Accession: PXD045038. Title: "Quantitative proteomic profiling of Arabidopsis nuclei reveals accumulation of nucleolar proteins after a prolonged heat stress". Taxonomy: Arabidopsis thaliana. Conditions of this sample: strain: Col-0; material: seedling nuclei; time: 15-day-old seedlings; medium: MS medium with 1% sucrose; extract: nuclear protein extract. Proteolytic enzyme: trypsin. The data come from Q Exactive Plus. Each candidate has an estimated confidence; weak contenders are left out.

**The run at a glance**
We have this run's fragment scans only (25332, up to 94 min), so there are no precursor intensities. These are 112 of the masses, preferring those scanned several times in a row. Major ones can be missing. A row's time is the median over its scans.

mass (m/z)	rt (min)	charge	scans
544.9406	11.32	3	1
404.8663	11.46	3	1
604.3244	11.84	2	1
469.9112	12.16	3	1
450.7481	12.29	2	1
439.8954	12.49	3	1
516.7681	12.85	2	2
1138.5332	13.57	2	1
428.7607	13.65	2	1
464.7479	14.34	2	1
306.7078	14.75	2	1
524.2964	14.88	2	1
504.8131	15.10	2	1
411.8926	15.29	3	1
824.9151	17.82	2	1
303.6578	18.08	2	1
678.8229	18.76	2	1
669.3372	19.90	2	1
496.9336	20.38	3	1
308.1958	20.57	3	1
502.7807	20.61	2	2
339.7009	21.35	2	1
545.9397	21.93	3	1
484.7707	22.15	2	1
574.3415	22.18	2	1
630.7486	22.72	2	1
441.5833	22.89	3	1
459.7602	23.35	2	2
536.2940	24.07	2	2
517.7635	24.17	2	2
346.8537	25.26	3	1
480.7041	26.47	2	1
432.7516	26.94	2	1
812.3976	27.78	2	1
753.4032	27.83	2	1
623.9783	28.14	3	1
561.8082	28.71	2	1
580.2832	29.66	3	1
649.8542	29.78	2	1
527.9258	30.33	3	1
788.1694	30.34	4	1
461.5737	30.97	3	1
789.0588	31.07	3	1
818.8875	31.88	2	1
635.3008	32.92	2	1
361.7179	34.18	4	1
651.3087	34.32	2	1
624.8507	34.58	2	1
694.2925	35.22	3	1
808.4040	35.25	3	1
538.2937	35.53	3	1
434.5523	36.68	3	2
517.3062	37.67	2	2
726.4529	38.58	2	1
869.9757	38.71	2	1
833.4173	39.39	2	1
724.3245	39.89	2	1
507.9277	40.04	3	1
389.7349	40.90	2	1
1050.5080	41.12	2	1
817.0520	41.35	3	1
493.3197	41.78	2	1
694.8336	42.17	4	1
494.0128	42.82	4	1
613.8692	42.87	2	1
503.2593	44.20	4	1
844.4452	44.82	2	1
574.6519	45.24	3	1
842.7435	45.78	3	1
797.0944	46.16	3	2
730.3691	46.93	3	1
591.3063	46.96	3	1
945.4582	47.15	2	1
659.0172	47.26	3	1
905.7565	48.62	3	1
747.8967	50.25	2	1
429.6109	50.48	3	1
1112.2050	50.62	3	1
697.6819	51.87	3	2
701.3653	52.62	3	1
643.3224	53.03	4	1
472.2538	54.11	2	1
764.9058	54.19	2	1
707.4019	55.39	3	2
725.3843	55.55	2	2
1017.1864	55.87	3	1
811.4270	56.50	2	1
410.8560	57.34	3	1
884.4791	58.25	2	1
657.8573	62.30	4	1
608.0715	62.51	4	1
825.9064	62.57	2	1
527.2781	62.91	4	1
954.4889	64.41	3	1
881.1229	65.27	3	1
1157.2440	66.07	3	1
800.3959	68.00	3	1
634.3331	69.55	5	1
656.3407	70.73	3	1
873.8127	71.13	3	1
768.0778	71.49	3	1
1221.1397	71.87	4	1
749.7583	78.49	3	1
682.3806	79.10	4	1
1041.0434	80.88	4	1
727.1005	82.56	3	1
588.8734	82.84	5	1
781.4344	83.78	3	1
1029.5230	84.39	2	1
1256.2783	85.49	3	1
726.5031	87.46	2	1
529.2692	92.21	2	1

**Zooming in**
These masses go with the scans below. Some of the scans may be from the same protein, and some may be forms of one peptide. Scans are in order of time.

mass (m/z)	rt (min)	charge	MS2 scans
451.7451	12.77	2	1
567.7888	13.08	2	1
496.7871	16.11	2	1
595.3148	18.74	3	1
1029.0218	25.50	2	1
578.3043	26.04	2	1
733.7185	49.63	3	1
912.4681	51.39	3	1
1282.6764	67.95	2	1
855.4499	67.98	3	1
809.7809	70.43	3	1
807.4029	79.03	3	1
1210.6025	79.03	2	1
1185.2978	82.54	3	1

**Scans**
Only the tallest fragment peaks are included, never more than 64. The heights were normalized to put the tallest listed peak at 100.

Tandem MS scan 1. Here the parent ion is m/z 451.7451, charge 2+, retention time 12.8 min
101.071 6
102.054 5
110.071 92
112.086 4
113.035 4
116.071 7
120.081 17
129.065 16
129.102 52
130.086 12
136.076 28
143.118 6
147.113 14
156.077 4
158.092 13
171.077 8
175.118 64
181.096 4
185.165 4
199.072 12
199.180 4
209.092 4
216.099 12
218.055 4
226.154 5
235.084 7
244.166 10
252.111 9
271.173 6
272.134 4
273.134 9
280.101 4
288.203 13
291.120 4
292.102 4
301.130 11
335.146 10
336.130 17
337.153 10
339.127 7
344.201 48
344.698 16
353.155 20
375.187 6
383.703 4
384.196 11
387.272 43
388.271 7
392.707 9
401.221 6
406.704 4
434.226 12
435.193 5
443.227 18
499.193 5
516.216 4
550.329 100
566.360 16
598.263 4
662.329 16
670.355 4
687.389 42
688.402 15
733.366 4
Identified fragments: 550.329 -> y4 | 110.071 -> H immonium | 175.118 -> y1 | 344.201 -> y5²⁺ | 387.272 -> y3 | 687.389 -> y5 | 136.076 -> Y immonium | 353.155 -> b3 | 443.227 -> precursor-NH3²⁺ | 336.130 -> b3-NH3 | 288.203 -> y2 | 158.092 -> y1-NH3 | 199.072 -> b2-NH3 | 216.099 -> b2 | 301.130 -> HY internal | 335.146 -> b3-H2O | 273.134 -> HY-CO internal | 392.707 -> y6-NH3²⁺ | 271.173 -> y2-NH3 | 401.221 -> y6²⁺ | 499.193 -> b4-NH3 | 516.216 -> b4 | 670.355 -> y5-NH3 | 598.263 -> b5-NH3 | 112.086 -> R-NH3 immonium
Proposed sequence: TNHYVLR - confident, 99%
From: At4g22010 (SKS4, O65449)

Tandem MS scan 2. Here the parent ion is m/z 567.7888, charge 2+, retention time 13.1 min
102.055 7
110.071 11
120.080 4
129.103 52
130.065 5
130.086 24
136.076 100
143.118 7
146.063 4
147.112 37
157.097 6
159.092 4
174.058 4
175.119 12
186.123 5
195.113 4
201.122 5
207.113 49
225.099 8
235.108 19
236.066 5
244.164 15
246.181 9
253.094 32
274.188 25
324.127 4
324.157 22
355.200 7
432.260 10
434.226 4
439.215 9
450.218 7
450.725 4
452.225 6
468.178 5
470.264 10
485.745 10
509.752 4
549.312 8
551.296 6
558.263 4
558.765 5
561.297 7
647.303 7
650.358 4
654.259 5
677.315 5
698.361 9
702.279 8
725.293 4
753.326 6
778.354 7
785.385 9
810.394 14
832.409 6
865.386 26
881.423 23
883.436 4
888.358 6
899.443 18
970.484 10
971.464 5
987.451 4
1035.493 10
Identified fragments: 129.103 -> a2 | 147.112 -> y1 | 865.386 -> y8 | 130.086 -> y1-NH3 | 1035.493 -> y10 | 778.354 -> y7 | 102.055 -> E immonium | 157.097 -> b2 | 677.315 -> y6 | 434.226 -> y4
Proposed sequence: VGISTNETGEK - confident, 99%
From: hypothetical protein (AT9943_LOCUS7823, A0A7G2EE86)

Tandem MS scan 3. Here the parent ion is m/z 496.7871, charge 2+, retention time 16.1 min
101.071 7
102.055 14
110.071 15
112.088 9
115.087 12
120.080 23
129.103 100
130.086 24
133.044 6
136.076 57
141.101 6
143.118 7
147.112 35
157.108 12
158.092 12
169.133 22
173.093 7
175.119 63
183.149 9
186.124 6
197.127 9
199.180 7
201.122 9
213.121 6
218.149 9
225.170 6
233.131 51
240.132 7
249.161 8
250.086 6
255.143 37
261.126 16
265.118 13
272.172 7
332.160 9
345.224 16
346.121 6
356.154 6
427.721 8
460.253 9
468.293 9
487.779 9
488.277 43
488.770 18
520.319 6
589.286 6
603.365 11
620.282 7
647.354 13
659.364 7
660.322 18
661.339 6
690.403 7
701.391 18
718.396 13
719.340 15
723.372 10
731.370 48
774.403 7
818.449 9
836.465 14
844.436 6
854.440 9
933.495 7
Identified fragments: 175.119 -> y1 | 488.277 -> precursor-NH3²⁺ | 120.080 -> F immonium | 836.465 -> y7 | 157.108 -> y1-H2O | 158.092 -> y1-NH3 | 603.365 -> b5 | 723.372 -> y6 | 112.088 -> R-NH3 immonium | 487.779 -> precursor-H2O²⁺ | 818.449 -> b7 | 101.071 -> Q immonium | 690.403 -> b6
Proposed sequence: RLFSVSQR - confident, 99%
From: Cytochrome b-c1 complex subunit Rieske-2, mitochondrial (UCR1-2, Q9LYR2) (or a close relative)

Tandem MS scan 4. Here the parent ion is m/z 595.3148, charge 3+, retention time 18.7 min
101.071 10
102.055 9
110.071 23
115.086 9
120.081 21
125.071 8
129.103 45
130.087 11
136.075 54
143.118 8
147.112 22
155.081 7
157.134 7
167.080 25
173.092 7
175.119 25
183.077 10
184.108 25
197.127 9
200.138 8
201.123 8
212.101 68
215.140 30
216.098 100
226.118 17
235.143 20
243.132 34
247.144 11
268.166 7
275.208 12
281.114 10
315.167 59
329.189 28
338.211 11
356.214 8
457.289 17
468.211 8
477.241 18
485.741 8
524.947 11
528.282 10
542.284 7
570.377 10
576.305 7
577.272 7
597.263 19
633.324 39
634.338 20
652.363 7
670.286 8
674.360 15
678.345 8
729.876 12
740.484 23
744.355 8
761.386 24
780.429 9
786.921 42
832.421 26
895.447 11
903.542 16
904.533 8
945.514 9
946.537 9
Identified fragments: 212.101 -> b2 | 136.075 -> Y immonium | 786.921 -> y14²⁺ | 329.189 -> y3 | 175.119 -> y1 | 184.108 -> a2 | 110.071 -> H immonium | 740.484 -> y7 | 457.289 -> y4 | 903.542 -> y8 | 674.360 -> y12²⁺ | 729.876 -> y13-NH3²⁺ | 524.947 -> y14³⁺ | 570.377 -> y5 | 101.071 -> Q immonium
Proposed sequence: PNPQGSYHYGLIKPGR - confident, 99%
From: At4g22010 (SKS4, O65449)

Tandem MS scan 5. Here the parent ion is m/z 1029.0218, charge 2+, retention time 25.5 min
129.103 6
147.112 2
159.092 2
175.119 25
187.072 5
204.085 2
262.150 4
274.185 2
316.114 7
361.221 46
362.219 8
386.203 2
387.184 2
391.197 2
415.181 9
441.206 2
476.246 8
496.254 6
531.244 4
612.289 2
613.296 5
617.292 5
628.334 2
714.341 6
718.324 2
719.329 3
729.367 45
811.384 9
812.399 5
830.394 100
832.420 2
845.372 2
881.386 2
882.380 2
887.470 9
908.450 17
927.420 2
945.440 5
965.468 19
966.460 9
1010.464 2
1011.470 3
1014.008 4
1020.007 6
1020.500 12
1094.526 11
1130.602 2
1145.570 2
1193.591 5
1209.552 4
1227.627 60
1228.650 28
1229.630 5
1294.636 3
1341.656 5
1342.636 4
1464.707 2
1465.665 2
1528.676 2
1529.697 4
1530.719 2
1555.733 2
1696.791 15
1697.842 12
Identified fragments: 830.394 -> y7 | 1227.627 -> b12 | 361.221 -> y3 | 729.367 -> y13²⁺ | 175.119 -> y1 | 1696.791 -> b16 | 1020.500 -> precursor-NH3²⁺ | 476.246 -> y4 | 1020.007 -> precursor-H2O²⁺ | 945.440 -> y8 | 1341.656 -> y12-NH3 | 812.399 -> y7-H2O | 927.420 -> y8-H2O | 274.185 -> y2 | 1555.733 -> y14-NH3 | 386.203 -> b4
Proposed sequence: LANSVDVGSLRDPQEDSVR - probable, 90%
From: Cytochrome b-c1 complex subunit Rieske-2, mitochondrial (UCR1-2, Q9LYR2) (or a close relative)

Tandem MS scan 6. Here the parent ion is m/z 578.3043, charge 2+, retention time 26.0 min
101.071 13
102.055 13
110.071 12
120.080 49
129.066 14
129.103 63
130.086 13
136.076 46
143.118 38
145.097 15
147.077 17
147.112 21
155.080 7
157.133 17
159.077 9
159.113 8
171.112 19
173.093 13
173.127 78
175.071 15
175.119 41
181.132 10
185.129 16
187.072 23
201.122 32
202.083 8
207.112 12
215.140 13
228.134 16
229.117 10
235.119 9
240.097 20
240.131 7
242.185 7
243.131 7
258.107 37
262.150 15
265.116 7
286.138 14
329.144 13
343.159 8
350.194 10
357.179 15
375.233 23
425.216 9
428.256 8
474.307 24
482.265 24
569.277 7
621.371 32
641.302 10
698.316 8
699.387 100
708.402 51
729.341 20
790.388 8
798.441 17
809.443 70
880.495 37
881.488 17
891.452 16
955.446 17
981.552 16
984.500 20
Identified fragments: 809.443 -> y7 | 708.402 -> y6 | 120.080 -> F immonium | 175.119 -> y1 | 880.495 -> y8 | 258.107 -> b3-H2O | 621.371 -> y5 | 474.307 -> y4 | 482.265 -> y9-H2O²⁺ | 375.233 -> y3 | 147.077 -> a2 | 981.552 -> y9 | 262.150 -> y2 | 175.071 -> b2 | 329.144 -> b4-H2O
Proposed sequence: SSTATSFVLSR - confident, 99%
From: Cytochrome b-c1 complex subunit Rieske-2, mitochondrial (UCR1-2, Q9LYR2)

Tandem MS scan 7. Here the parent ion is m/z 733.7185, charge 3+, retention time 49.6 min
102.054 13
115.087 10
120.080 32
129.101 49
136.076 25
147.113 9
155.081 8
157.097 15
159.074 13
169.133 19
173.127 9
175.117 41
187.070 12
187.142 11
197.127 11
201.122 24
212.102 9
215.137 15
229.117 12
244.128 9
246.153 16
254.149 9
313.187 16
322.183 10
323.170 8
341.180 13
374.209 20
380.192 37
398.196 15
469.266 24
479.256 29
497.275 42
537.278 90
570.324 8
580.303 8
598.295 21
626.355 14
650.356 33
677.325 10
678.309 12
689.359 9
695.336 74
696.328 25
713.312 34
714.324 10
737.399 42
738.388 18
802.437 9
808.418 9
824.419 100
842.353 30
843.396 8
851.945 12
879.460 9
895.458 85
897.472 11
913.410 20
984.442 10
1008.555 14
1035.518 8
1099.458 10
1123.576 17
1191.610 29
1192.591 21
Identified fragments: 824.419 -> y7 | 537.278 -> y4 | 895.458 -> y8 | 129.101 -> a2 | 497.275 -> b6 | 737.399 -> y6 | 175.117 -> y1 | 380.192 -> b5-H2O | 650.356 -> y5 | 1191.610 -> b13 | 479.256 -> b6-H2O | 136.076 -> Y immonium | 201.122 -> SL internal | 374.209 -> y3 | 169.133 -> PV-CO internal | 1123.576 -> y10 | 246.153 -> y2 | 215.137 -> TL internal | 157.097 -> b2 | 398.196 -> b5 | 1008.555 -> y9 | 341.180 -> VSGP internal | 159.074 -> AS internal | 229.117 -> LD internal | 851.945 -> y16²⁺ | 187.142 -> TL-CO internal | 197.127 -> PV internal | 254.149 -> GPV internal | 212.102 -> PN internal | 173.127 -> SL-CO internal | 244.128 -> b3 | 580.303 -> PNGPTL internal | 155.081 -> GP internal
Proposed sequence: GVSGPVPNGPTLDIASSLYQAR - confident, 98%
From: At4g22010 (SKS4, O65449)

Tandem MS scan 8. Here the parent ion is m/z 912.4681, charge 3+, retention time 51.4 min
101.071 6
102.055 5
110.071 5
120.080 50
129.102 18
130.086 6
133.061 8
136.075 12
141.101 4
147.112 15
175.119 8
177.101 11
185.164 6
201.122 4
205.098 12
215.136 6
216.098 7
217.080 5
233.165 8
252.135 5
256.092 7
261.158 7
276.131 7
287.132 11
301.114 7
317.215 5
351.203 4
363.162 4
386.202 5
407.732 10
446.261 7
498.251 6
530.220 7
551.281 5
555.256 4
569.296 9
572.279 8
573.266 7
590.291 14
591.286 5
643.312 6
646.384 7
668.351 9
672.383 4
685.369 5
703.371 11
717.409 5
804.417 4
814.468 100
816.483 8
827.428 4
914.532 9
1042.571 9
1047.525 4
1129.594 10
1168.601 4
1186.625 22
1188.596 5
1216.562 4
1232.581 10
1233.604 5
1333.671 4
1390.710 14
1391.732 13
Identified fragments: 814.468 -> y8 | 120.080 -> F immonium | 1186.625 -> y12 | 129.102 -> y1-H2O | 147.112 -> y1 | 1390.710 -> y14 | 590.291 -> b6 | 205.098 -> b2 | 177.101 -> a2 | 703.371 -> b7 | 287.132 -> ASQ internal | 1232.581 -> b12 | 407.732 -> y8²⁺ | 1129.594 -> y11 | 1042.571 -> y10 | 572.279 -> b6-H2O | 276.131 -> b3 | 573.266 -> b6-NH3 | 446.261 -> y4 | 301.114 -> GNE internal | 646.384 -> y6 | 216.098 -> SQ internal | 498.251 -> PATVE internal | 130.086 -> y1-NH3 | 101.071 -> Q immonium | 215.136 -> IT internal | 102.055 -> E immonium | 317.215 -> y3 | 386.202 -> ASQV internal | 717.409 -> y7 | 217.080 -> SE internal | 685.369 -> b7-H2O | 363.162 -> b4 | 201.122 -> TV internal | 804.417 -> b8 | 1168.601 -> y12-H2O | 1333.671 -> y13
Proposed sequence: GFASQVITQGNEIGFGSEVPATVEAVK - confident, 99%
From: Cytochrome b-c1 complex subunit Rieske-2, mitochondrial (UCR1-2, Q9LYR2)

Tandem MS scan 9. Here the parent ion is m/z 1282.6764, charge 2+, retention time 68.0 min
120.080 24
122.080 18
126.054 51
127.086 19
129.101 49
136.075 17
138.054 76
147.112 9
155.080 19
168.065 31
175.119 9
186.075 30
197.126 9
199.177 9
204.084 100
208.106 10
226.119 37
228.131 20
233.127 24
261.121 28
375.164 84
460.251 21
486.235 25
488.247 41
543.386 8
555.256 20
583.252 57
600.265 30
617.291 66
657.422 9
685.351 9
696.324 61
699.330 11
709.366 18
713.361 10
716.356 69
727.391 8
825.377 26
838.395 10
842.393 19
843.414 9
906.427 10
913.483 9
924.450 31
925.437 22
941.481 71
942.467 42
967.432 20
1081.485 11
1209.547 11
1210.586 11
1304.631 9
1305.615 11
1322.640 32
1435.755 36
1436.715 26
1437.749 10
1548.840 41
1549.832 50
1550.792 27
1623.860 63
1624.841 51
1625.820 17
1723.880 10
Identified fragments: 375.164 -> PYN internal | 941.481 -> b9 | 716.356 -> PYNLEV internal | 617.291 -> PYNLE internal | 1623.860 -> y14 | 583.252 -> b6-NH3 | 488.247 -> PYNL internal | 226.119 -> b3 | 924.450 -> b9-NH3 | 825.377 -> b8-NH3 | 486.235 -> b5 | 120.080 -> F immonium | 127.086 -> a2 | 155.080 -> b2 | 136.075 -> Y immonium | 208.106 -> b3-H2O | 713.361 -> b7 | 543.386 -> y5
Proposed sequence: GPAPYNLEVPTYSFLEENKLLIG - probable, 90%
From: Cytochrome b-c1 complex subunit Rieske-2, mitochondrial (UCR1-2, Q9LYR2) (or a close relative)

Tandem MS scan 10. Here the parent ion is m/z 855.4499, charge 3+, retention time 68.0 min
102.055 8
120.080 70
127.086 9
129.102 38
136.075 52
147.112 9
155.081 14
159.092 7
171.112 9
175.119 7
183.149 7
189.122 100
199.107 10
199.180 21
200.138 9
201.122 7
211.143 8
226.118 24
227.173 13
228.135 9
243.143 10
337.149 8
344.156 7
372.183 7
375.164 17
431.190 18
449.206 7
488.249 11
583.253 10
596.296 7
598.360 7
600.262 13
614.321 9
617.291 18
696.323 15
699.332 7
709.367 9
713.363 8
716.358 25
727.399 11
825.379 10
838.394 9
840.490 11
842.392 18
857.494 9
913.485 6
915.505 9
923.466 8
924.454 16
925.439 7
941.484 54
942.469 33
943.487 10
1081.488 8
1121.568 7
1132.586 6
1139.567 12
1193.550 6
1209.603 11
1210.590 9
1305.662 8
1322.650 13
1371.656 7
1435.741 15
Same neutral mass as scan 9, in a different charge state and at about the same time. Recurring here: that scan's b2, b3, b7 and b9.
Identified fragments: 189.122 -> y2 | 120.080 -> F immonium | 941.484 -> b9 | 136.075 -> Y immonium | 716.358 -> PYNLEV internal | 226.118 -> b3 | 199.180 -> LL-CO internal | 617.291 -> PYNLE internal | 842.392 -> b8 | 375.164 -> PYN internal | 924.454 -> b9-NH3 | 696.323 -> b7-NH3 | 155.081 -> b2 | 227.173 -> LL internal | 1139.567 -> b11 | 488.249 -> PYNL internal | 199.107 -> PT internal | 583.253 -> b6-NH3 | 243.143 -> NK internal | 825.379 -> b8-NH3 | 200.138 -> NL-CO internal | 171.112 -> y2-H2O | 127.086 -> a2 | 228.135 -> NL internal | 915.505 -> y8 | 713.363 -> b7 | 102.055 -> E immonium | 923.466 -> b9-H2O | 372.183 -> ENK internal | 1121.568 -> y19²⁺ | 1371.656 -> b13-H2O
Proposed sequence: GPAPYNLEVPTYSFLEENKLLIG - probable, 90%
From: Cytochrome b-c1 complex subunit Rieske-2, mitochondrial (UCR1-2, Q9LYR2) (or a close relative)

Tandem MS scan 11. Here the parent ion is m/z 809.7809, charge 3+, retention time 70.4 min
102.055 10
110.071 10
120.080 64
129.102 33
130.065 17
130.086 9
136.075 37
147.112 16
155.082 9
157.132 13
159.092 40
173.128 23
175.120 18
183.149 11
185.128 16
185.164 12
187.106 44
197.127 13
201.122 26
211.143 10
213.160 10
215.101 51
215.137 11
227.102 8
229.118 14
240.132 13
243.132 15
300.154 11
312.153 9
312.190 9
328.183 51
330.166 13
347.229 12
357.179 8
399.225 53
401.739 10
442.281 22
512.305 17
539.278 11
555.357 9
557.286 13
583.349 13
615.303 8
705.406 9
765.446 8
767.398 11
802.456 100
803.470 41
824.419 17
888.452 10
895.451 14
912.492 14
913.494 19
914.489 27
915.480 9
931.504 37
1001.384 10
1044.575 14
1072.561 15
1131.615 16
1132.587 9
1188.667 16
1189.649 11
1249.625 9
Identified fragments: 802.456 -> y8 | 399.225 -> b4 | 215.101 -> b2 | 328.183 -> b3 | 187.106 -> a2 | 931.504 -> y9 | 129.102 -> y1-H2O | 914.489 -> y9-NH3 | 201.122 -> SL internal | 173.128 -> SL-CO internal | 913.494 -> y9-H2O | 512.305 -> b5 | 1188.667 -> y12 | 1131.615 -> y11 | 185.128 -> LA internal | 147.112 -> y1 | 243.132 -> LE internal | 229.118 -> EV internal | 1044.575 -> y10 | 912.492 -> b9 | 330.166 -> SLE internal | 583.349 -> b6 | 157.132 -> LA-CO internal | 557.286 -> PGTTVT internal | 347.229 -> y3 | 185.164 -> VL-CO internal | 215.137 -> y4-NH3²⁺ | 102.055 -> E immonium | 213.160 -> VL internal | 401.739 -> y8²⁺ | 312.153 -> SLE-H2O internal | 705.406 -> y7 | 130.086 -> y1-NH3 | 155.082 -> PG internal | 765.446 -> b8-H2O | 227.102 -> EP internal
Proposed sequence: DVLALASLEVDLGSIEPGTTVTVK - confident, 99%
From: Cytochrome b-c1 complex subunit Rieske-2, mitochondrial (UCR1-2, Q9LYR2) (or a close relative)

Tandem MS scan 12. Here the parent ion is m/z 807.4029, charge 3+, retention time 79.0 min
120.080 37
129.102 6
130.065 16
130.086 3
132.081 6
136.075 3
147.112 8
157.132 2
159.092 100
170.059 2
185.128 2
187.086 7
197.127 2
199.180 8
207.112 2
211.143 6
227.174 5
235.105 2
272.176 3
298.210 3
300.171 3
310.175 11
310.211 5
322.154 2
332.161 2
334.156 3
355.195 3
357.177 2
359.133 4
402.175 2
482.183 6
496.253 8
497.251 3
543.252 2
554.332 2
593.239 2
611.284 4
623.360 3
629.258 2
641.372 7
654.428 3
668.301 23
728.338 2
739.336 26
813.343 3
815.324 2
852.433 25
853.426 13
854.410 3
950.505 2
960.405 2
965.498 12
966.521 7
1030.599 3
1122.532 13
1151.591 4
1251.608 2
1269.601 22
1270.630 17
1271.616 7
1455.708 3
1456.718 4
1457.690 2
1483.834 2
Identified fragments: 159.092 -> W immonium | 120.080 -> F immonium | 739.336 -> y6 | 852.433 -> y7 | 668.301 -> y5 | 1269.601 -> b12 | 1122.532 -> b11 | 965.498 -> y8 | 310.175 -> y2 | 199.180 -> LL-CO internal | 496.253 -> y3 | 147.112 -> y1 | 641.372 -> b6 | 129.102 -> y1-H2O | 211.143 -> b2 | 482.183 -> PPDGD internal | 310.211 -> b3 | 227.174 -> LL internal | 359.133 -> GDW internal | 1151.591 -> y9 | 1456.718 -> b13 isotope | 611.284 -> y4 | 1455.708 -> b13 | 272.176 -> WL-CO internal | 298.210 -> LLA internal | 130.086 -> y1-NH3 | 136.075 -> Y immonium | 334.156 -> FW internal | 300.171 -> WL internal | 623.360 -> b6-H2O | 554.332 -> b5 | 1251.608 -> b12-H2O | 950.505 -> b9 | 332.161 -> PFS internal | 629.258 -> PPDGDF internal | 207.112 -> FS-CO internal | 357.177 -> LAGD internal | 197.127 -> PV internal | 185.128 -> LA internal | 157.132 -> LA-CO internal | 235.105 -> FS internal
Proposed sequence: IPVPFSPPDGDFWLLAGDWYK - confident, 99%
From: At4g22010 (SKS4, O65449)

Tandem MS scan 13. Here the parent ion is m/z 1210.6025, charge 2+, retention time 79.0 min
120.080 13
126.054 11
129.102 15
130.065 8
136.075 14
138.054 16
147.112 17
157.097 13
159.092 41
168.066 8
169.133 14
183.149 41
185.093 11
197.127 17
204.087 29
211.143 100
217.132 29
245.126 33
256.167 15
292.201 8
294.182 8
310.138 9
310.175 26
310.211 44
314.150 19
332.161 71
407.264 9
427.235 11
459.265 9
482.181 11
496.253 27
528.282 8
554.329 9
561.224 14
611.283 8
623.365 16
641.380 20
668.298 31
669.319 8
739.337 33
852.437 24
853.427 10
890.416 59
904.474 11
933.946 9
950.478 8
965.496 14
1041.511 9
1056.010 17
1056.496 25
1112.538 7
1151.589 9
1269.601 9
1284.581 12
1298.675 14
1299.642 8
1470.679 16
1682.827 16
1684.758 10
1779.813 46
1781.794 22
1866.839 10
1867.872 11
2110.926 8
The same neutral mass as scan 12, in a different charge state and at about the same time. Recurring here: that scan's y2, y3, y4, y5, y6, y7, y8 and y9.
Identified fragments: 211.143 -> b2 | 332.161 -> PFS internal | 890.416 -> y15²⁺ | 1779.813 -> y15 | 310.211 -> b3 | 183.149 -> a2 | 159.092 -> W immonium | 245.126 -> PF internal | 739.337 -> y6 | 668.298 -> y5 | 217.132 -> PF-CO internal | 496.253 -> y3 | 310.175 -> y2 | 852.437 -> y7 | 314.150 -> PFS-H2O internal | 197.127 -> PV internal | 147.112 -> y1 | 1056.010 -> y18²⁺ | 1470.679 -> y12 | 623.365 -> b6-H2O | 129.102 -> y1-H2O | 136.075 -> Y immonium | 965.496 -> y8 | 1298.675 -> y10 | 169.133 -> PV-CO internal | 157.097 -> SP-CO internal | 120.080 -> F immonium | 185.093 -> SP internal | 1866.839 -> y16 | 310.138 -> PPD internal | 1151.589 -> y9 | 554.329 -> b5 | 1269.601 -> b12 | 407.264 -> b4 | 933.946 -> y16²⁺ | 611.283 -> y4 | 528.282 -> PVPFS internal | 294.182 -> PVP internal | 292.201 -> b3-H2O
Proposed sequence: IPVPFSPPDGDFWLLAGDWYK - confident, 99%
From: At4g22010 (SKS4, O65449)

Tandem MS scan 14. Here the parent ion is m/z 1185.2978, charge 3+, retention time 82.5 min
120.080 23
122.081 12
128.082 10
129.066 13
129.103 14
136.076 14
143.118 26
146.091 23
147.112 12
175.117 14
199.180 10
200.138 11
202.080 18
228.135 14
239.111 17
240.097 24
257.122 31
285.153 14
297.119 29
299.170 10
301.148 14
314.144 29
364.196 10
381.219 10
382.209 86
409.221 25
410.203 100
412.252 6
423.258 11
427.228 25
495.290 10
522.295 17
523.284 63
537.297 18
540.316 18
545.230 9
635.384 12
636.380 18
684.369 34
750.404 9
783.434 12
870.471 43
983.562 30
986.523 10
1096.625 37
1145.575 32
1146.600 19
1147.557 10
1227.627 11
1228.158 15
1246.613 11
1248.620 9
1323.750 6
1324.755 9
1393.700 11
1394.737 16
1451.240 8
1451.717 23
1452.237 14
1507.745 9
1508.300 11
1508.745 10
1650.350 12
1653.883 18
Identified fragments: 410.203 -> b4-NH3 | 523.284 -> b5-NH3 | 870.471 -> y7 | 1096.625 -> y9 | 684.369 -> y5 | 257.122 -> b2 | 983.562 -> y8 | 314.144 -> b3 | 297.119 -> b3-NH3 | 427.228 -> b4 | 409.221 -> b4-H2O | 240.097 -> b2-NH3 | 120.080 -> F immonium | 540.316 -> b5 | 1653.883 -> y14 | 636.380 -> b6-NH3 | 537.297 -> y4 | 522.295 -> b5-H2O | 239.111 -> b2-H2O | 129.103 -> y1-H2O | 136.076 -> Y immonium | 228.135 -> NI internal | 147.112 -> y1 | 783.434 -> y6 | 635.384 -> b6-H2O | 423.258 -> y3 | 200.138 -> NI-CO internal | 299.170 -> QGI internal | 1324.755 -> y11 isotope | 750.404 -> b7-H2O | 1451.240 -> y26²⁺ | 1323.750 -> y11 | 412.252 -> QGIL internal
Proposed sequence: QQGILIN[+0.9840]GQFPGPHIDAITNDNIIISVFNYLK - likely, 70%
From: At4g22010 (SKS4, O65449), if the peptide is right

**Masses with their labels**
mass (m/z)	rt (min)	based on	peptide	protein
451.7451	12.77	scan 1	TNHYVLR	SKS4
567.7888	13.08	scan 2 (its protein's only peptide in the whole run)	VGISTNETGEK	hypothetical protein (A0A7G2EE86) (rests on one peptide)
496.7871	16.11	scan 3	RLFSVSQR	UCR1-2 (or a close relative)
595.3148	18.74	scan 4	PNPQGSYHYGLIKPGR	SKS4
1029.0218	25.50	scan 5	LANSVDVGSLRDPQEDSVR	UCR1-2 (or a close relative)
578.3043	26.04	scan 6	SSTATSFVLSR	UCR1-2
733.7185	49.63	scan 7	GVSGPVPNGPTLDIASSLYQAR	SKS4
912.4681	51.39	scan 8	GFASQVITQGNEIGFGSEVPATVEAVK	UCR1-2
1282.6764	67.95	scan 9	GPAPYNLEVPTYSFLEENKLLIG	UCR1-2 (or a close relative)
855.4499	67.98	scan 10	GPAPYNLEVPTYSFLEENKLLIG	UCR1-2 (or a close relative)
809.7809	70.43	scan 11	DVLALASLEVDLGSIEPGTTVTVK	UCR1-2 (or a close relative)
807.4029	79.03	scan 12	IPVPFSPPDGDFWLLAGDWYK	SKS4
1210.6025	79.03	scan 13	IPVPFSPPDGDFWLLAGDWYK	SKS4
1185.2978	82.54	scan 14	QQGILIN[+0.9840]GQFPGPHIDAITNDNIIISVFNYLK (uncertain)	SKS4, if the peptide is right

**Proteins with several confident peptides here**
- Scans 1, 4, 7, 12 and 13: 4 peptides of At4g22010 (SKS4, O65449). These scans cover residues 148-175, 298-319 and 332-347 of its 541 residues. Scan 14 may belong here too.
- Scans 3, 5, 6, 8, 9, 10 and 11: 6 peptides of Cytochrome b-c1 complex subunit Rieske-2, mitochondrial (UCR1-2, Q9LYR2). These scans cover residues 8-26, 61-87, 145-168, 186-204 and 252-274 of its 274 residues. 4 of the peptides could also come from a close relative.